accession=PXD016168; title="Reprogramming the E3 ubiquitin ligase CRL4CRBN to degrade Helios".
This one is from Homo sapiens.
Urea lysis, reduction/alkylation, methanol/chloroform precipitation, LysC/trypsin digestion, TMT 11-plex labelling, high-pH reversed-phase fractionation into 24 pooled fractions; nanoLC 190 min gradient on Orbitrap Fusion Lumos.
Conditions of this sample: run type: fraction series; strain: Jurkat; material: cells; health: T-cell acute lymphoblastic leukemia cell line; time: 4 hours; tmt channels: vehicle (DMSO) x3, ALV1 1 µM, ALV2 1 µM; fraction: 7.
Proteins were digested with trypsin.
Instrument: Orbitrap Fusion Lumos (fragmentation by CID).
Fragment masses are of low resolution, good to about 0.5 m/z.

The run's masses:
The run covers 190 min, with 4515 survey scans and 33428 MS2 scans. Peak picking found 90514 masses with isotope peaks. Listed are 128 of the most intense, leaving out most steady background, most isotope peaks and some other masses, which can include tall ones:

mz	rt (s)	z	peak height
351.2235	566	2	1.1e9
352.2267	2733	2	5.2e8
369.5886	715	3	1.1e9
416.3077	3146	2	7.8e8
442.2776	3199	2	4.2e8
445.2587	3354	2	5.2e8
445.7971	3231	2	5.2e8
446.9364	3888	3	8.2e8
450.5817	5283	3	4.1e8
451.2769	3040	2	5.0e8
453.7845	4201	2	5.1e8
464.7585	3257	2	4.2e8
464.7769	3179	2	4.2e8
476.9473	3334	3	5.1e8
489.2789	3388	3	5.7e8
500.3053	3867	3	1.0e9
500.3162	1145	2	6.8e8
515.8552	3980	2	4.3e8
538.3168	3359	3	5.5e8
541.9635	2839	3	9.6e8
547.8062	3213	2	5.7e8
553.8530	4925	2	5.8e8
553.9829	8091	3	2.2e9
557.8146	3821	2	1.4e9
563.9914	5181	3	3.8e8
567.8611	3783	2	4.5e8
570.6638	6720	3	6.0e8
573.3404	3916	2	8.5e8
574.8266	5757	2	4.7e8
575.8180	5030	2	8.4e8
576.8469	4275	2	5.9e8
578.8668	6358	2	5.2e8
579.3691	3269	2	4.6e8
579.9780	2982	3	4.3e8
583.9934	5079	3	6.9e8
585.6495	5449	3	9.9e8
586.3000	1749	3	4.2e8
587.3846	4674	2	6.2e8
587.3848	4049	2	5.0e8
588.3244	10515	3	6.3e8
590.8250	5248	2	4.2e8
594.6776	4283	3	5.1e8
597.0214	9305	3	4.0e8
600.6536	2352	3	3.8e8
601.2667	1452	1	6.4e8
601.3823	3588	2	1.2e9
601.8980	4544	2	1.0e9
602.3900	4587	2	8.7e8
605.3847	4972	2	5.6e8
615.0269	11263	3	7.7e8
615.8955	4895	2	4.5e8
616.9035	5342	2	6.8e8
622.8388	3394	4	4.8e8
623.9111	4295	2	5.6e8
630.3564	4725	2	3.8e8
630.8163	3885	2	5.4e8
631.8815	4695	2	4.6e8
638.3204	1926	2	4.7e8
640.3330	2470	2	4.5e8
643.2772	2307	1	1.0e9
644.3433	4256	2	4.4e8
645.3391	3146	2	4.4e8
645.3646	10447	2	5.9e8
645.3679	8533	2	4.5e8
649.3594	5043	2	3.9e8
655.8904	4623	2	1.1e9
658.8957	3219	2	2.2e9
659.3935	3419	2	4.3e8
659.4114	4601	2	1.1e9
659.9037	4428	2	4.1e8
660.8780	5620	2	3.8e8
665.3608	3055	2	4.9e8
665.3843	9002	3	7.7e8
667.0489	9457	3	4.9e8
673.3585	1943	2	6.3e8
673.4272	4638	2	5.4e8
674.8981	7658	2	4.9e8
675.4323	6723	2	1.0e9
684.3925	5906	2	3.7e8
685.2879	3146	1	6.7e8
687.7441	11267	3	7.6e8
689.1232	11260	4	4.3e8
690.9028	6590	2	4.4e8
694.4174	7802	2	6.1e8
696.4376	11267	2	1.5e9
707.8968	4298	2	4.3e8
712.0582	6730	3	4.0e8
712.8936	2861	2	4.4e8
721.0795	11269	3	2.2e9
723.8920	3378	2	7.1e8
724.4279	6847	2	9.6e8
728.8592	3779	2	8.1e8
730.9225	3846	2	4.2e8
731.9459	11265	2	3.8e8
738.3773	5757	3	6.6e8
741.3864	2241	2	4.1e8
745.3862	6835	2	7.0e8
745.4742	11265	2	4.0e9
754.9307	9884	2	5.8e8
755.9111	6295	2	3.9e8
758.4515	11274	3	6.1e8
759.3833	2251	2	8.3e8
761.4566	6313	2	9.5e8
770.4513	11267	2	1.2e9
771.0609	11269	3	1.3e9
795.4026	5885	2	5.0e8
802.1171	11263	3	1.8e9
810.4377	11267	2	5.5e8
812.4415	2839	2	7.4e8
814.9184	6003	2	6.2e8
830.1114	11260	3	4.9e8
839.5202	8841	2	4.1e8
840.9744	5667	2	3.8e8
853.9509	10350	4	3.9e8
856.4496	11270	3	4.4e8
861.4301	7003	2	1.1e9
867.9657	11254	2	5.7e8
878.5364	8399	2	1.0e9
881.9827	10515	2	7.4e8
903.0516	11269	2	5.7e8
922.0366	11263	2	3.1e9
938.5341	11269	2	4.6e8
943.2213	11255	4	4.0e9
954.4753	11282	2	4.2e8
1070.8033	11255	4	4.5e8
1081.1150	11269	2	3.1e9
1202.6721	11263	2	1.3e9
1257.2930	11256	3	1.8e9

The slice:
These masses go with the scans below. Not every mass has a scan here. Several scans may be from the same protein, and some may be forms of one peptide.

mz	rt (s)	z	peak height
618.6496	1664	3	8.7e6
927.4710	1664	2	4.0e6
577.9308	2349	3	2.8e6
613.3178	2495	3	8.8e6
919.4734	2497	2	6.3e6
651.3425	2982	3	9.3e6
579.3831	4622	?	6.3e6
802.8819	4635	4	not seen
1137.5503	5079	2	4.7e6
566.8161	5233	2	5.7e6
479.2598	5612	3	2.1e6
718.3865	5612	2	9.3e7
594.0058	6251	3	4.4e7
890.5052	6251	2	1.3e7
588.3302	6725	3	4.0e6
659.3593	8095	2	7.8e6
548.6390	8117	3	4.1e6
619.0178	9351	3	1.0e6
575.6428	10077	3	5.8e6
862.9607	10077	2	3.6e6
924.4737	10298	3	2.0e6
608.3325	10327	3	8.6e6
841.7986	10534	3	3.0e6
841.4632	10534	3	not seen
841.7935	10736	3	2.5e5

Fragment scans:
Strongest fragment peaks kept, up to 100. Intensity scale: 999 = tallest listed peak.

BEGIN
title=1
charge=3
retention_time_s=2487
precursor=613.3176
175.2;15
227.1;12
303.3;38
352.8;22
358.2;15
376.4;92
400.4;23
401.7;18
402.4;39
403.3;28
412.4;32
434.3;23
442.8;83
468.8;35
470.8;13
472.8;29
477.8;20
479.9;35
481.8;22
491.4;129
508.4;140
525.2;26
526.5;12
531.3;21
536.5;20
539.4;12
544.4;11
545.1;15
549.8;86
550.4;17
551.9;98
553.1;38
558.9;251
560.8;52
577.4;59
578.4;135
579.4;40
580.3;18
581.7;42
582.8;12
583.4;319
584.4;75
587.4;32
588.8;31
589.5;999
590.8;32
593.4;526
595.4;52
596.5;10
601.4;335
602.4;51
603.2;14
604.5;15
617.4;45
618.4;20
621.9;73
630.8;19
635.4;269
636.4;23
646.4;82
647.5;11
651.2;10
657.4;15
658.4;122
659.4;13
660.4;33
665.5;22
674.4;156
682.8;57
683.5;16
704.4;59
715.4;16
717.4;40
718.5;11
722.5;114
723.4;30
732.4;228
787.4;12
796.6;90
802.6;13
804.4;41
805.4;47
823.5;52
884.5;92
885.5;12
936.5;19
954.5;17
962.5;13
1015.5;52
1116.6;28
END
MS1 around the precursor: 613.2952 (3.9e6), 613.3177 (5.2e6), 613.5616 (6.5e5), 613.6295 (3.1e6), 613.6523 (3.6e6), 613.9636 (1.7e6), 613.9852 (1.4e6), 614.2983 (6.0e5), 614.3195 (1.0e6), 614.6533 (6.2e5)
Call: [TMT6plex]-NLSNPEMTSGSDK[TMT6plex] - firm
Explained peaks: {"376.4": "y1", "412.4": "y6^2+", "442.8": "b6^2+", "491.4": "y2", "508.4": "b7^2+", "549.8": "b8-H2O^2+", "558.9": "b8^2+", "578.4": "y3", "579.4": "y3 iso1", "590.8": "y9^2+", "593.4": "b9-H2O^2+", "617.4": "y4-H2O", "618.4": "y4-H2O iso1", "621.9": "b10-H2O^2+", "635.4": "y4", "636.4": "y4 iso1", "658.4": "b4", "659.4": "b4 iso1", "674.4": "b11^2+", "704.4": "y5-H2O", "722.5": "y5", "723.4": "y5 iso1", "823.5": "y6", "884.5": "b6", "885.5": "b6 iso1", "954.5": "y7", "1015.5": "b7", "1116.6": "b8"}

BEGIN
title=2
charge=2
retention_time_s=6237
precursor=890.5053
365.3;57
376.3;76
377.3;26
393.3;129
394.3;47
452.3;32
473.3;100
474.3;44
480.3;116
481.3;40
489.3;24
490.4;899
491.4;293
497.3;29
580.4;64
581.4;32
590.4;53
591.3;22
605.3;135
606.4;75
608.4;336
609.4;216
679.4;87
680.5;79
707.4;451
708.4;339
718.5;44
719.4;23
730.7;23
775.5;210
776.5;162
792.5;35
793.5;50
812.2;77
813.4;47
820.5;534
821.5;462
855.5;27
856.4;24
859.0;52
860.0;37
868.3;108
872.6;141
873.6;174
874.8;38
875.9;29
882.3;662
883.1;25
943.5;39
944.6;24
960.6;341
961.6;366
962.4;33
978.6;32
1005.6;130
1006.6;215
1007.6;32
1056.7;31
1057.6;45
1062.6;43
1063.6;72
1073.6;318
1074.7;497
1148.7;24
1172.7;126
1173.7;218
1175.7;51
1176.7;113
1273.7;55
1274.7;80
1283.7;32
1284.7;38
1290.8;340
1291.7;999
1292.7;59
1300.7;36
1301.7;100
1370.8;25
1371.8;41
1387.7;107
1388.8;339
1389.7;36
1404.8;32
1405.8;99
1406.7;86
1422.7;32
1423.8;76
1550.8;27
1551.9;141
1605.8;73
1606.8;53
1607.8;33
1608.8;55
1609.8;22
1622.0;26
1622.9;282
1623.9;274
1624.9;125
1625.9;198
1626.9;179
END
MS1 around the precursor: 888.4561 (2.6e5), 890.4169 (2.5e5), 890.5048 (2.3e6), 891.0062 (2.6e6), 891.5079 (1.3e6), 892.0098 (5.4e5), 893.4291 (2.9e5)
Call: [TMT6plex]-YSQVLANGLDNK[TMT6plex] - firm
Explained peaks: {"365.3": "a1", "376.3": "y1", "377.3": "y1 iso1", "393.3": "b1", "394.3": "b1 iso1", "452.3": "a2", "473.3": "y2-NH3", "480.3": "b2", "481.3": "b2 iso1", "490.4": "y2", "491.4": "y2 iso1", "580.4": "a3", "590.4": "b3-H2O", "605.3": "y3", "608.4": "b3", "679.4": "a4", "707.4": "b4", "718.5": "y4", "719.4": "y4 iso1", "775.5": "y5", "792.5": "a5", "820.5": "b5", "873.6": "b6-H2O", "874.8": "b6-H2O iso1", "943.5": "y7-NH3", "944.6": "y7-NH3 iso1", "960.6": "y7", "1005.6": "b7", "1056.7": "y8-NH3", "1062.6": "b8", "1073.6": "y8", "1172.7": "y9", "1175.7": "b9", "1273.7": "b10-NH3", "1283.7": "y10-NH3", "1290.8": "b10", "1300.7": "y10", "1370.8": "y11-NH3", "1387.7": "y11 or b11-NH3", "1404.8": "b11"}

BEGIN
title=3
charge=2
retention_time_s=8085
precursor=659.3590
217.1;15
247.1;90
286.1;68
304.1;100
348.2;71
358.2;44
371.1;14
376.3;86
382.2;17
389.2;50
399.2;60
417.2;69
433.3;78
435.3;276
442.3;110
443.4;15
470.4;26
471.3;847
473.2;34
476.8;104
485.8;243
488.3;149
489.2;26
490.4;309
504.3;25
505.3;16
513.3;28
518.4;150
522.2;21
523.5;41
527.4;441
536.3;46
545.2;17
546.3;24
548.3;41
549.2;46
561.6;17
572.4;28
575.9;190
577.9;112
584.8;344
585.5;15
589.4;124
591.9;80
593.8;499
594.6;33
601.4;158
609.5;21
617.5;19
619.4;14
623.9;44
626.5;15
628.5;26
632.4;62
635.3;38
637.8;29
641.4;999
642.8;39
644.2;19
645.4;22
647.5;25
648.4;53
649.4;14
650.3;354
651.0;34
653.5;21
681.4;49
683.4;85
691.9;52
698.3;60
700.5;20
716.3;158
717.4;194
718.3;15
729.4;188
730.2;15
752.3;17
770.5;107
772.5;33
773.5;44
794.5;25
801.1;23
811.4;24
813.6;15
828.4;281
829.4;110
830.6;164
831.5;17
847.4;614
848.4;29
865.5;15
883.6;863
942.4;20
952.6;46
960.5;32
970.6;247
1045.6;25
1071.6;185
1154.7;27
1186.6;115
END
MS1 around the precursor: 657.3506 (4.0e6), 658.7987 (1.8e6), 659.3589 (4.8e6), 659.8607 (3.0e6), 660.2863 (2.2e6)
Call: [TMT6plex]-QIPDSLSTDL - firm
Explained peaks: {"247.1": "y2", "348.2": "y3", "358.2": "b1", "417.2": "y4-H2O", "435.3": "y4", "471.3": "b2", "548.3": "y5", "635.3": "y6", "650.3": "p-H2O^2+", "683.4": "b4", "770.5": "b5", "847.4": "y8", "848.4": "y8 iso1", "883.6": "b6", "952.6": "b7-H2O", "960.5": "y9", "970.6": "b7", "1071.6": "b8", "1186.6": "b9"}

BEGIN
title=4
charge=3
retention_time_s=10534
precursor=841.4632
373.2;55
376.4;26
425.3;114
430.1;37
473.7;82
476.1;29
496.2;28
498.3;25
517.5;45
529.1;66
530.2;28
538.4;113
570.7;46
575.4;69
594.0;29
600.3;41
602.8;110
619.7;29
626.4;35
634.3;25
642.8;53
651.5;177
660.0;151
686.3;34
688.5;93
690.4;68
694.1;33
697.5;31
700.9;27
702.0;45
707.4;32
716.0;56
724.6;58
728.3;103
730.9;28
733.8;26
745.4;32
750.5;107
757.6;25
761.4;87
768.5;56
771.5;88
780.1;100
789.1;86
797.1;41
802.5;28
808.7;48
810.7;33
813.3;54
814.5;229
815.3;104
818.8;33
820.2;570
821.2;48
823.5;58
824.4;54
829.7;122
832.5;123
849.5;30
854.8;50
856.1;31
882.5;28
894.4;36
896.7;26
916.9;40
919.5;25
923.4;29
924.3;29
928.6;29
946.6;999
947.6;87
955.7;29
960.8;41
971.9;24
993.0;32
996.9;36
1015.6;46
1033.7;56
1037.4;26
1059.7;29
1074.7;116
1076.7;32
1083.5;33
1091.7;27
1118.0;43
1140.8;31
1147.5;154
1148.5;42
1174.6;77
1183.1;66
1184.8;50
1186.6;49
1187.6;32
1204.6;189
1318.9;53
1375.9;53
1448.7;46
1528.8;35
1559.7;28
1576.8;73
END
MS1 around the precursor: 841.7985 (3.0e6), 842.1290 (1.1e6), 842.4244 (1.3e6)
Call: [TMT6plex]-M[Oxidation]VVDAANSNGPFQPVVLLHIR - firm
Explained peaks: {"425.3": "y3", "473.7": "y8^2+ or b7^2+", "538.4": "y4", "575.4": "b3", "602.8": "b10^2+", "651.5": "y5", "660.0": "y11^2+", "688.5": "y12^2+", "690.4": "b4", "750.5": "y6", "761.4": "b5", "780.1": "b13-H2O^2+ or y14-H2O^2+", "789.1": "b13^2+ or y14^2+", "814.5": "b6-H2O", "832.5": "b6", "849.5": "y7", "946.6": "y8", "947.6": "y8 iso1", "1033.7": "b8", "1074.7": "y9", "1147.5": "b9", "1148.5": "b9 iso1", "1174.6": "b20^2+", "1186.6": "b10-H2O", "1204.6": "b10", "1318.9": "y11", "1375.9": "y12", "1448.7": "b12", "1576.8": "b13"}

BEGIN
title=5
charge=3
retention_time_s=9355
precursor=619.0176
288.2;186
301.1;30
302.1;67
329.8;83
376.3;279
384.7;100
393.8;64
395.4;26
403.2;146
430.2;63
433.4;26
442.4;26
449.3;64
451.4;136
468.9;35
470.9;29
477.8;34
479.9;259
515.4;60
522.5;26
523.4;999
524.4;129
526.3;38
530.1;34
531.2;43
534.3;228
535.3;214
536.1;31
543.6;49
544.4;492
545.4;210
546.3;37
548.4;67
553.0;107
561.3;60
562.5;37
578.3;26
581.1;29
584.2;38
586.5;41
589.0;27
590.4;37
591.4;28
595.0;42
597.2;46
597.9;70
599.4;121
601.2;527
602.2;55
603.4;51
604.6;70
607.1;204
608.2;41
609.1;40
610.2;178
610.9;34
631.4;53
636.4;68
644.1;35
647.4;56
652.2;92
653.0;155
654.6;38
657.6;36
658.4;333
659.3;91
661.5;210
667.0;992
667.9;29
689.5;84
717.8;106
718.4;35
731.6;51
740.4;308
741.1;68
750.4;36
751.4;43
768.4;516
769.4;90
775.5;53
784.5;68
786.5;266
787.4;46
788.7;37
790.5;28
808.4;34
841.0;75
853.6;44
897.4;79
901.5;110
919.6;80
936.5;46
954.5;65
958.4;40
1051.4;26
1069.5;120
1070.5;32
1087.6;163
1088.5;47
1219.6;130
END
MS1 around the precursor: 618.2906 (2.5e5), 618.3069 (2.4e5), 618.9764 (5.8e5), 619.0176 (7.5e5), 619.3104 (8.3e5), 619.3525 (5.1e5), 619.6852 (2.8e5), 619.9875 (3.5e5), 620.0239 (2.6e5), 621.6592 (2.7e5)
Call: [TMT6plex]-FLAQTEQGDIFK[TMT6plex] - firm
Explained peaks: {"376.3": "y1", "451.4": "b6-H2O^2+", "468.9": "y6^2+", "523.4": "y2", "553.0": "b8^2+", "561.3": "b3", "601.2": "b9-H2O^2+", "610.2": "b9^2+", "636.4": "y3", "661.5": "a4", "667.0": "b10^2+", "689.5": "b4", "740.4": "b11^2+ or y11^2+", "751.4": "y4", "808.4": "y5", "901.5": "b6-H2O", "919.6": "b6", "936.5": "y6", "1219.6": "b9"}

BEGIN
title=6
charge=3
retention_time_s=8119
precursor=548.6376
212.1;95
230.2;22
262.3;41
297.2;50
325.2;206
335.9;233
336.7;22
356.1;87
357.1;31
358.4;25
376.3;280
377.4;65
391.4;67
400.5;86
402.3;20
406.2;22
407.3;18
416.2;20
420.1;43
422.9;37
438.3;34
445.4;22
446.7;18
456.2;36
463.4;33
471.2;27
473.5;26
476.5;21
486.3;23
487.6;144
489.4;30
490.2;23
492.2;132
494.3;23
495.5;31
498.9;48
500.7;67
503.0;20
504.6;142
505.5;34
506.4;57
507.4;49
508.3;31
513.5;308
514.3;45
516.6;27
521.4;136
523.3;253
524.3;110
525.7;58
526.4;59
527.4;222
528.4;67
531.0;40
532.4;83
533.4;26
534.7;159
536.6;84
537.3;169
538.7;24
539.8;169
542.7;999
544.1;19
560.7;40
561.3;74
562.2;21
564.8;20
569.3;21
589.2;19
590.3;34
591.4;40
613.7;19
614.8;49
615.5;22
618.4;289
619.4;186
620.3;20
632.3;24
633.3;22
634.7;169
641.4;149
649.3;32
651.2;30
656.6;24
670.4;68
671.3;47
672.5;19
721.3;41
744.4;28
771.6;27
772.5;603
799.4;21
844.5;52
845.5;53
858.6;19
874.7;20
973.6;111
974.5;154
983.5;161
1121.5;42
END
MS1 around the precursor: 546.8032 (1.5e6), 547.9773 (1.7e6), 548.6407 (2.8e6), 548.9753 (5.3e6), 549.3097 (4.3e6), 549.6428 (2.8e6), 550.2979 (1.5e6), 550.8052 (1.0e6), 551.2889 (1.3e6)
Call: [TMT6plex]-QFLPEEFM[Oxidation]K[TMT6plex] as its M+1 isotope - firm
Explained peaks: {"335.9": "y3^2+", "376.3": "y1", "377.4": "y1 iso1", "400.5": "y4^2+", "487.6": "b6^2+", "513.5": "y6^2+", "523.3": "y2", "524.3": "y2 iso1", "542.7": "p-H2O^3+", "618.4": "b3", "670.4": "y3", "799.4": "y4", "844.5": "b5", "973.6": "b6"}

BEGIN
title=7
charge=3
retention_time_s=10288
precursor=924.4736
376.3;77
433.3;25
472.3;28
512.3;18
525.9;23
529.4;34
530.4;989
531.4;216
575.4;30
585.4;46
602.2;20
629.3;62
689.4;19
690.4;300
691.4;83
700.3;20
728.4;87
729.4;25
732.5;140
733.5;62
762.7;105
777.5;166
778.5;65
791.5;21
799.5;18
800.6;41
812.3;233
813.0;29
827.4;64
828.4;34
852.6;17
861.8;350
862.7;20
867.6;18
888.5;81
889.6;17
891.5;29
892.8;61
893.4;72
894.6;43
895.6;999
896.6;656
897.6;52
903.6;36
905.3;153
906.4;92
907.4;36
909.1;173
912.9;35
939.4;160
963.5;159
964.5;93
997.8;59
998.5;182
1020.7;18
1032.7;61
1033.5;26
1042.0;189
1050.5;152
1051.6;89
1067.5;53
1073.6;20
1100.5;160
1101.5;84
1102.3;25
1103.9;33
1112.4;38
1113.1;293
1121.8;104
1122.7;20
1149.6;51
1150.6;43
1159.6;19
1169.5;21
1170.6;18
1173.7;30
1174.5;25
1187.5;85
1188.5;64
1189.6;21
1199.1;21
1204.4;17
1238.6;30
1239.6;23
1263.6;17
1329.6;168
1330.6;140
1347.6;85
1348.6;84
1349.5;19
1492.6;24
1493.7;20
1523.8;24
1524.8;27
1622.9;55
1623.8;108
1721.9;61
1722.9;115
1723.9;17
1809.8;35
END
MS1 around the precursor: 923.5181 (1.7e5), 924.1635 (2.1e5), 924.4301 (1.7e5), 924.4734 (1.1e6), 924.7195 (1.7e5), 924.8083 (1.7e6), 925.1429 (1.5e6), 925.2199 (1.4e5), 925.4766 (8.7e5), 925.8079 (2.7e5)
Call: [TMT6plex]-ELLFYPPSM[Oxidation]EAVVSGESC[Carbamidomethyl]PGK[TMT6plex] - firm
Explained peaks: {"376.3": "y1", "433.3": "y2", "472.3": "b2", "525.9": "y8^2+", "530.4": "y3", "531.4": "y3 iso1", "575.4": "y9^2+", "585.4": "b3", "690.4": "y4", "691.4": "y4 iso1", "732.5": "b4", "733.5": "b4 iso1", "762.7": "b11^2+", "777.5": "y5", "778.5": "y5 iso1", "812.3": "b12^2+", "861.8": "b13^2+", "888.5": "y6-H2O", "889.6": "y6-H2O iso1", "895.6": "b5", "896.6": "b5 iso1", "905.3": "b14^2+", "939.4": "y16^2+", "963.5": "y7", "964.5": "y7 iso1", "1042.0": "b17^2+", "1050.5": "y8", "1051.6": "y8 iso1", "1121.8": "b18^2+", "1149.6": "y9", "1523.8": "b11", "1524.8": "b11 iso1", "1622.9": "b12", "1721.9": "b13"}

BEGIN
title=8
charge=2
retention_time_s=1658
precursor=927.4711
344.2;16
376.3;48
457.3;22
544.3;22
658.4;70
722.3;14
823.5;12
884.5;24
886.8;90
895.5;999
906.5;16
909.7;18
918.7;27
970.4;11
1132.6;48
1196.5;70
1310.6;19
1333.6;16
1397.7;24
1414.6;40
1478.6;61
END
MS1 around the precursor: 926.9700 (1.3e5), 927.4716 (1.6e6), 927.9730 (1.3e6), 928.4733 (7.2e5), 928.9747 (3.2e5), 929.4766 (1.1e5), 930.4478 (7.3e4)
Compared with scan 1, this peptide measures about 16.00 Da heavier. Recurring here: scan 1's b4, b6, y1 and y5. Shifted by that mass: scan 1's b8 to 1132.6, y7 to 970.4.
Call: [TMT6plex]-NLSNPEM[Oxidation]TSGSDK[TMT6plex] - firm
Explained peaks: {"344.2": "b1", "376.3": "y1", "457.3": "b2", "544.3": "b3", "658.4": "b4", "722.3": "y5", "884.5": "b6", "918.7": "p-H2O^2+", "970.4": "y7", "1132.6": "b8", "1196.5": "y9", "1310.6": "y10", "1397.7": "y11", "1478.6": "b12"}

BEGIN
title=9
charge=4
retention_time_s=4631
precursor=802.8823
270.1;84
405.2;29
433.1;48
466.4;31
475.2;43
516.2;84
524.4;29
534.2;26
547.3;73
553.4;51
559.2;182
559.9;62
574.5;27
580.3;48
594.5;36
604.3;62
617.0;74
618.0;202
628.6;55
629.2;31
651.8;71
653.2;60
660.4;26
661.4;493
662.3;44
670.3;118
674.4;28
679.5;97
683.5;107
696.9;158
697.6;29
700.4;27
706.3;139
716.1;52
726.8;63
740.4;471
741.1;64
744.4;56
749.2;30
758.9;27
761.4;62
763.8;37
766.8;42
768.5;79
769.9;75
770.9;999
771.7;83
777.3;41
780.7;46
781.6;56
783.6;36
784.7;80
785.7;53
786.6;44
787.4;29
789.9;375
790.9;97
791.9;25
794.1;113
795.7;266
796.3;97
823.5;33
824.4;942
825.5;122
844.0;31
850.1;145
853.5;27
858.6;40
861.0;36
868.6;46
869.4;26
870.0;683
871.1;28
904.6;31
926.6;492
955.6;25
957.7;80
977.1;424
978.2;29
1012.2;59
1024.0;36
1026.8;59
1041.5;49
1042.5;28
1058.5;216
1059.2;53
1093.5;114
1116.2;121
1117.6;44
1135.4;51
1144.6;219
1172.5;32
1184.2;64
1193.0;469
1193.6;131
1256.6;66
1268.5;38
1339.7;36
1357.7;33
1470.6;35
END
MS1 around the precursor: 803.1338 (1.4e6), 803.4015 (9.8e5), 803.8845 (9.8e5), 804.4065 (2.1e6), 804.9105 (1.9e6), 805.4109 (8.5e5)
Call: [TMT6plex]-ESTNYPGDYTLC[Carbamidomethyl]VSC[Carbamidomethyl]DGK[TMT6plex]VEHYR - firm
Explained peaks: {"475.2": "y3", "547.3": "b3", "604.3": "y4", "618.0": "y13^3+", "661.4": "b4", "662.3": "b4 iso1", "679.5": "b10^2+", "696.9": "y9^2+", "706.3": "y15^3+", "740.4": "y10^2+", "789.9": "y11^2+", "795.7": "y18^3+", "824.4": "b5", "825.5": "b5 iso1", "850.1": "y19^3+", "870.0": "y12^2+", "926.6": "y13^2+", "977.1": "y14^2+", "1058.5": "y15^2+", "1093.5": "b8", "1116.2": "y16^2+", "1117.6": "y7", "1144.6": "y17^2+", "1193.0": "y18^2+", "1256.6": "b9", "1339.7": "b10-H2O", "1357.7": "b10", "1470.6": "b11"}

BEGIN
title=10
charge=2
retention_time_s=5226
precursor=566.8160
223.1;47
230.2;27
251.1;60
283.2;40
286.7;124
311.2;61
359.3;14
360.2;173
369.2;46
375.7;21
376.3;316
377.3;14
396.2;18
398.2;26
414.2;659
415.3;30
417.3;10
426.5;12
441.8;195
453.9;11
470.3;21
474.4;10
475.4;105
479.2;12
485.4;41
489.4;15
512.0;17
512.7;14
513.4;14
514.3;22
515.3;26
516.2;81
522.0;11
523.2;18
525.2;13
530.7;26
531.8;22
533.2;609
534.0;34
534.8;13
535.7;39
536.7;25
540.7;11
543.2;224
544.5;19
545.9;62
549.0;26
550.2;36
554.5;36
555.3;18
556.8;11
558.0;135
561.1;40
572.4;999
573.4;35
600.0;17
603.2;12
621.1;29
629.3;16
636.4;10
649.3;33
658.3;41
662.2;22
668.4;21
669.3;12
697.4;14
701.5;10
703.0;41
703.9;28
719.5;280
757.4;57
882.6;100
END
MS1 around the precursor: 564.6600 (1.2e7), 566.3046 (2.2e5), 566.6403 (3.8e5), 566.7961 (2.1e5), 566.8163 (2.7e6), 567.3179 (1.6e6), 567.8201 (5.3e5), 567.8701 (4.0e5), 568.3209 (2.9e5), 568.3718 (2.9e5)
Call: SYYFPVK[TMT6plex] - firm
Explained peaks: {"223.1": "a2", "251.1": "b2", "360.2": "y4^2+", "376.3": "y1", "377.3": "y1 iso1", "414.2": "b3", "415.3": "b3 iso1", "441.8": "y5^2+", "475.4": "y2", "543.2": "b4-H2O", "558.0": "p-H2O^2+", "572.4": "y3", "573.4": "y3 iso1", "658.3": "b5", "719.5": "y4", "757.4": "b6", "882.6": "y5"}

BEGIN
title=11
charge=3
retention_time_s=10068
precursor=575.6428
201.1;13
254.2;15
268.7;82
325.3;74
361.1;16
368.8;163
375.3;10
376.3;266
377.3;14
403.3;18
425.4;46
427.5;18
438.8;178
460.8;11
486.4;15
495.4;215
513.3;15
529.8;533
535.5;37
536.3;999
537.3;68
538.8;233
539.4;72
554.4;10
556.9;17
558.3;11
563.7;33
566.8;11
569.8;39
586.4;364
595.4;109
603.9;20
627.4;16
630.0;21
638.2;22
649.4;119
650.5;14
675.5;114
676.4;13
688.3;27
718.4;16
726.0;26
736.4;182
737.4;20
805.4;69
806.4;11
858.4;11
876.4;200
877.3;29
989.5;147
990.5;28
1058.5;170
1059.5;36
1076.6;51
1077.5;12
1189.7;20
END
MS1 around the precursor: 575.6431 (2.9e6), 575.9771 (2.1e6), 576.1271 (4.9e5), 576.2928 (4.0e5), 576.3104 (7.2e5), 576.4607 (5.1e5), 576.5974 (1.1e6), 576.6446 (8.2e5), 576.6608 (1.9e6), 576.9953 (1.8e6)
Call: [TMT6plex]-MWEEAISLC[Carbamidomethyl]K[TMT6plex] - firm
Explained peaks: {"268.7": "y2^2+", "325.3": "y3^2+", "368.8": "y4^2+", "376.3": "y1", "377.3": "y1 iso1", "425.4": "y5^2+", "438.8": "b5^2+", "495.4": "b6^2+", "529.8": "b7-H2O^2+", "536.3": "y2", "537.3": "y2 iso1", "538.8": "b7^2+", "569.8": "p-H2O^3+", "586.4": "b8-H2O^2+", "595.4": "b8^2+", "649.4": "y3", "650.5": "y3 iso1", "675.5": "b9^2+", "736.4": "y4", "737.4": "y4 iso1", "805.4": "b4", "806.4": "b4 iso1", "876.4": "b5", "877.3": "b5 iso1", "989.5": "b6", "990.5": "b6 iso1", "1058.5": "b7-H2O", "1059.5": "b7-H2O iso1", "1076.6": "b7", "1077.5": "b7 iso1"}

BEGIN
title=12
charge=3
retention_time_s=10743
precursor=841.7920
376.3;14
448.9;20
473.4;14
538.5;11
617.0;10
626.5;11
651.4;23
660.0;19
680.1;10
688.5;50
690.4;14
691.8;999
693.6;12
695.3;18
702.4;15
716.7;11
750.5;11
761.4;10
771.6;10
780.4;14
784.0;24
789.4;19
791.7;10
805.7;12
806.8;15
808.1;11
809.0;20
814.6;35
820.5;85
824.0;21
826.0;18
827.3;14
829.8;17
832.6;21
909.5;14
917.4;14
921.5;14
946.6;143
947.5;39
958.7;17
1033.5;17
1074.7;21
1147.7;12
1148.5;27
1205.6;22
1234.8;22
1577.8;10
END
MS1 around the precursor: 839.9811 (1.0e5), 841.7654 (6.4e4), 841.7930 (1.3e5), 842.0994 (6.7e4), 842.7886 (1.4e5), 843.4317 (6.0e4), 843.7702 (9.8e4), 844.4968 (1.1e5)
Against scan 4, this peptide measures about 0.99 Da heavier. Shared peaks include that scan's y5, y9 and y12^2+.
Call: [TMT6plex]-M[Oxidation]VVDAANSN[Deamidated]GPFQPVVLLHIR - good; alternatively [TMT6plex]-M[Oxidation]VVDAAN[Deamidated]SNGPFQPVVLLHIR - speculative
Explained peaks (best match): {"651.4": "y5", "688.5": "y12^2+", "814.6": "b6-H2O", "946.6": "y8 or b7", "1074.7": "y9", "1148.5": "b9", "1205.6": "b10"}

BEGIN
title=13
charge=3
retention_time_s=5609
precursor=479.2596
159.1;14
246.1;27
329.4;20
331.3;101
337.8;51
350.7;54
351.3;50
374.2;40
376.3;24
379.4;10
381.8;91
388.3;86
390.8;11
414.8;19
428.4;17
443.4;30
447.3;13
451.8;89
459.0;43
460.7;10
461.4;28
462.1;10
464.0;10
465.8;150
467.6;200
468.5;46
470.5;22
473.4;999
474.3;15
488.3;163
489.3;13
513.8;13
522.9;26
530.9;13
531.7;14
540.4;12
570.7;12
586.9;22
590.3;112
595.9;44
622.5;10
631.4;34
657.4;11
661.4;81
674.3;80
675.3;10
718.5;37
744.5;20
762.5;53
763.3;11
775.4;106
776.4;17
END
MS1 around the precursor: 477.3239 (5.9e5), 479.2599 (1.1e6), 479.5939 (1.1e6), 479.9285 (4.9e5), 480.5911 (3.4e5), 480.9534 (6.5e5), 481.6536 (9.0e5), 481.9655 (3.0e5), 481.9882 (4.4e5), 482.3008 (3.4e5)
Call: [TMT6plex]-VNFATWNQAR - firm
Explained peaks: {"246.1": "y2", "331.3": "b4^2+", "337.8": "y5^2+", "374.2": "y3", "381.8": "b5^2+", "388.3": "y6^2+", "443.4": "b2", "465.8": "b6-H2O^2+", "473.4": "p-H2O^3+", "488.3": "y4", "489.3": "y4 iso1", "522.9": "b7-H2O^2+", "586.9": "b8-H2O^2+", "590.3": "b3", "595.9": "b8^2+", "631.4": "b9^2+", "661.4": "b4", "674.3": "y5", "675.3": "y5 iso1", "744.5": "b5-H2O", "762.5": "b5", "763.3": "b5 iso1", "775.4": "y6", "776.4": "y6 iso1"}

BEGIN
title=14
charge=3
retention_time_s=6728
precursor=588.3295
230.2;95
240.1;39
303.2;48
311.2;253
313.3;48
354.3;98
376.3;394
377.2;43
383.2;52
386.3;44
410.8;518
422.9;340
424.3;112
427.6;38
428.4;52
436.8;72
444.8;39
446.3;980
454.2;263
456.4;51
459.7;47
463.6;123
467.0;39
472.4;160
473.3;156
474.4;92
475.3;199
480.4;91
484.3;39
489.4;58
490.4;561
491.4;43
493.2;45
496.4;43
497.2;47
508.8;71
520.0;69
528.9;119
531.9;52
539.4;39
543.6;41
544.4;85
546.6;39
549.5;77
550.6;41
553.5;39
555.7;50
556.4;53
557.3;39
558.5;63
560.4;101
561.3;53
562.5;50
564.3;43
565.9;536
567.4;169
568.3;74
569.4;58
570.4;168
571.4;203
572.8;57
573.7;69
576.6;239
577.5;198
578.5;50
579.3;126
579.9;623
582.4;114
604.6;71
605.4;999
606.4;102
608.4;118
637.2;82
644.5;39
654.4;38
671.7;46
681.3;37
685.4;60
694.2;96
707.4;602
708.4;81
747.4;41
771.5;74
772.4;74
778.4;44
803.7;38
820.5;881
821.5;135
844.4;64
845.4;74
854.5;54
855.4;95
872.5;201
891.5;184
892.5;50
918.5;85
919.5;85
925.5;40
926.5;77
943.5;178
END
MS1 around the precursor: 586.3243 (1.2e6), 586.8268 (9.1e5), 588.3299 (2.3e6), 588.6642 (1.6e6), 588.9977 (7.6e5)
Compared with scan 2, the neutral mass is about 17.03 Da lighter. The peaks in common include scan 2's b2, b3, b4, b5, y1, y2 and y3. Shifted by that mass: scan 2's y7 to 943.5.
Call: [TMT6plex]-YSQVLAN[Ammonia-loss]GLDNK[TMT6plex] - fair
Explained peaks: {"376.3": "y1", "377.2": "y1 iso1", "410.8": "b5^2+", "446.3": "b6^2+", "472.4": "y7^2+ or y2-H2O", "480.4": "b2", "490.4": "y2", "491.4": "y2 iso1", "528.9": "y8^2+", "579.9": "b9^2+", "582.4": "p-H2O^3+", "605.4": "y3", "606.4": "y3 iso1", "608.4": "b3", "694.2": "b11^2+", "707.4": "b4", "708.4": "b4 iso1", "820.5": "b5", "821.5": "b5 iso1", "855.4": "y6-NH3", "872.5": "y6", "891.5": "b6", "892.5": "b6 iso1", "943.5": "y7"}

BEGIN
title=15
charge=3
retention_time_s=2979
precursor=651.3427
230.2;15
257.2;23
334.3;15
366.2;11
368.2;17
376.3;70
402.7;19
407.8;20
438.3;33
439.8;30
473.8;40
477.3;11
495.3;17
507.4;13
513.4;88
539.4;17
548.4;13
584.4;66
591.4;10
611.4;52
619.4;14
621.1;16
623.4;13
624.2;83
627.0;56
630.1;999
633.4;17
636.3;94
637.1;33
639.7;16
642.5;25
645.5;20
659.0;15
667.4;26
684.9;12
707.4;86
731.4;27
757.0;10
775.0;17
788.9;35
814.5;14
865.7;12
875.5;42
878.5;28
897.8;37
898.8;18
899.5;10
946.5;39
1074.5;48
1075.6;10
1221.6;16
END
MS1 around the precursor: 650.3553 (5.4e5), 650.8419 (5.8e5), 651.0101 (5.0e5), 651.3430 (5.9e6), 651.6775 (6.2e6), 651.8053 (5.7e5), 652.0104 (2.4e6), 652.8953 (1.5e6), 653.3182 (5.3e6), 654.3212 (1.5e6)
Call: [TMT6plex]-YQDAPAAQFM[Oxidation]AHK[TMT6plex] - firm
Explained peaks: {"257.2": "y2^2+", "376.3": "y1", "438.3": "b6^2+", "473.8": "b7^2+", "513.4": "y2", "584.4": "y3", "611.4": "b9^2+", "636.3": "b3", "707.4": "b4", "731.4": "y4", "788.9": "b12^2+", "875.5": "b6", "878.5": "y5", "946.5": "b7", "1074.5": "b8", "1075.6": "b8 iso1", "1221.6": "b9"}

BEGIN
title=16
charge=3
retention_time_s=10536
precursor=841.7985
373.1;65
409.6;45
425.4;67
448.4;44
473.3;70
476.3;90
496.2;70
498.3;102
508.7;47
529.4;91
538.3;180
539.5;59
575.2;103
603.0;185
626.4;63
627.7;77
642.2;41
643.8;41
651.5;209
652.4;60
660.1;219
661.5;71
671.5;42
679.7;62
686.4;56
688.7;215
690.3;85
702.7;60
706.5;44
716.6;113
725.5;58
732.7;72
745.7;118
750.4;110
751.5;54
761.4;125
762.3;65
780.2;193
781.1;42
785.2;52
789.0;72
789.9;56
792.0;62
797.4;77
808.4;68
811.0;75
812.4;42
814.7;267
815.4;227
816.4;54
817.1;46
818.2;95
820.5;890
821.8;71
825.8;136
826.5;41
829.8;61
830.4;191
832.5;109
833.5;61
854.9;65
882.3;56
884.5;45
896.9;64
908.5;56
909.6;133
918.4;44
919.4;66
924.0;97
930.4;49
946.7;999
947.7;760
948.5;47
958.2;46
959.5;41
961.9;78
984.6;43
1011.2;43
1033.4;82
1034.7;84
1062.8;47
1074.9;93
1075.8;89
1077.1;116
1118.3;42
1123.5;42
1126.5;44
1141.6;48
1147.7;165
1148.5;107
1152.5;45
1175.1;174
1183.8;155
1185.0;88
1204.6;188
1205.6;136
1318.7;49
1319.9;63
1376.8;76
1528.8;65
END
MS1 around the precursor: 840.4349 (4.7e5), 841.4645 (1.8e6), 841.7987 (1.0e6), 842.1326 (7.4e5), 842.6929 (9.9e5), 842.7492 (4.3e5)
Call: [TMT6plex]-M[Oxidation]VVDAANSNGPFQPVVLLHIR as its M+1 isotope - fair; alternatively [TMT6plex]-M[Oxidation]VVDAAN[Deamidated]SNGPFQPVVLLHIR - speculative; alternatively [TMT6plex]-M[Oxidation]VVDAANSN[Deamidated]GPFQPVVLLHIR - speculative
Explained peaks (best match): {"448.4": "a2", "476.3": "b2", "538.3": "y4", "603.0": "b10^2+", "651.5": "y5", "652.4": "y5 iso1", "660.1": "y11^2+", "688.7": "y12^2+", "690.3": "b4", "745.7": "y13^2+", "750.4": "y6", "751.5": "y6 iso1", "761.4": "b5", "762.3": "b5 iso1", "780.2": "y14-H2O^2+ or b13-H2O^2+", "832.5": "b6", "833.5": "b6 iso1", "946.7": "y8", "947.7": "y8 iso1", "1118.3": "b19^2+", "1147.7": "b9", "1148.5": "b9 iso1", "1175.1": "b20^2+", "1204.6": "b10", "1205.6": "b10 iso1"}

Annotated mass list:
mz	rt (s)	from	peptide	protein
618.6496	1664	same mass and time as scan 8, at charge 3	[TMT6plex]-NLSNPEM[Oxidation]TSGSDK[TMT6plex]	NKRF
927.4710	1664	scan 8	[TMT6plex]-NLSNPEM[Oxidation]TSGSDK[TMT6plex]	NKRF
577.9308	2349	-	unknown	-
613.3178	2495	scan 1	[TMT6plex]-NLSNPEMTSGSDK[TMT6plex]	NKRF
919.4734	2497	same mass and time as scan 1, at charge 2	[TMT6plex]-NLSNPEMTSGSDK[TMT6plex]	NKRF
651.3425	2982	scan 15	[TMT6plex]-YQDAPAAQFM[Oxidation]AHK[TMT6plex]	KEAP1
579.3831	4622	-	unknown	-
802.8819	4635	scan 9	[TMT6plex]-ESTNYPGDYTLC[Carbamidomethyl]VSC[Carbamidomethyl]DGK[TMT6plex]VEHYR	CSK
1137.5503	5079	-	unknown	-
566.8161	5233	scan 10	SYYFPVK[TMT6plex]	SF3B3
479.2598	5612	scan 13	[TMT6plex]-VNFATWNQAR	GTF2F1
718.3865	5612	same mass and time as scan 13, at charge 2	[TMT6plex]-VNFATWNQAR	GTF2F1
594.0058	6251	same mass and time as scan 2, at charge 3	[TMT6plex]-YSQVLANGLDNK[TMT6plex]	RPS18
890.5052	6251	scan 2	[TMT6plex]-YSQVLANGLDNK[TMT6plex]	RPS18
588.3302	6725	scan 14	[TMT6plex]-YSQVLAN[Ammonia-loss]GLDNK[TMT6plex] (uncertain)	RPS18, if the peptide is right
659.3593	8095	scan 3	[TMT6plex]-QIPDSLSTDL	DOCK2
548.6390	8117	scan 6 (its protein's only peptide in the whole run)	[TMT6plex]-QFLPEEFM[Oxidation]K[TMT6plex] as its M+1 isotope	DENND6A (rests on one peptide)
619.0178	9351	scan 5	[TMT6plex]-FLAQTEQGDIFK[TMT6plex]	SF3B3
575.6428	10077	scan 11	[TMT6plex]-MWEEAISLC[Carbamidomethyl]K[TMT6plex]	DOCK2
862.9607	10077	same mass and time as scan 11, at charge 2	[TMT6plex]-MWEEAISLC[Carbamidomethyl]K[TMT6plex]	DOCK2
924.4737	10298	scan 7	[TMT6plex]-ELLFYPPSM[Oxidation]EAVVSGESC[Carbamidomethyl]PGK[TMT6plex]	NOMO1 (or a close relative)
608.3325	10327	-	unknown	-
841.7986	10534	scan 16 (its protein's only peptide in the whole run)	[TMT6plex]-M[Oxidation]VVDAANSNGPFQPVVLLHIR as its M+1 isotope (uncertain)	PPP2R5C (rests on one peptide)
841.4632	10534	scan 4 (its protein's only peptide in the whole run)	[TMT6plex]-M[Oxidation]VVDAANSNGPFQPVVLLHIR	PPP2R5C (rests on one peptide)
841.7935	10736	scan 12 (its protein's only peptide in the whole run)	[TMT6plex]-M[Oxidation]VVDAANSN[Deamidated]GPFQPVVLLHIR (site uncertain)	PPP2R5C (rests on one peptide)

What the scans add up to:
- Scans 3 and 11: 2 peptides of Dedicator of cytokinesis protein 2 (DOCK2, Q92608). These scans cover residues 1293-1302 and 1821-1830 of its 1830 residues.
- Scans 5 and 10: 2 peptides of Splicing factor 3B subunit 3 (SF3B3, Q15393). These scans cover residues 301-312 and 1165-1171 of its 1217 residues.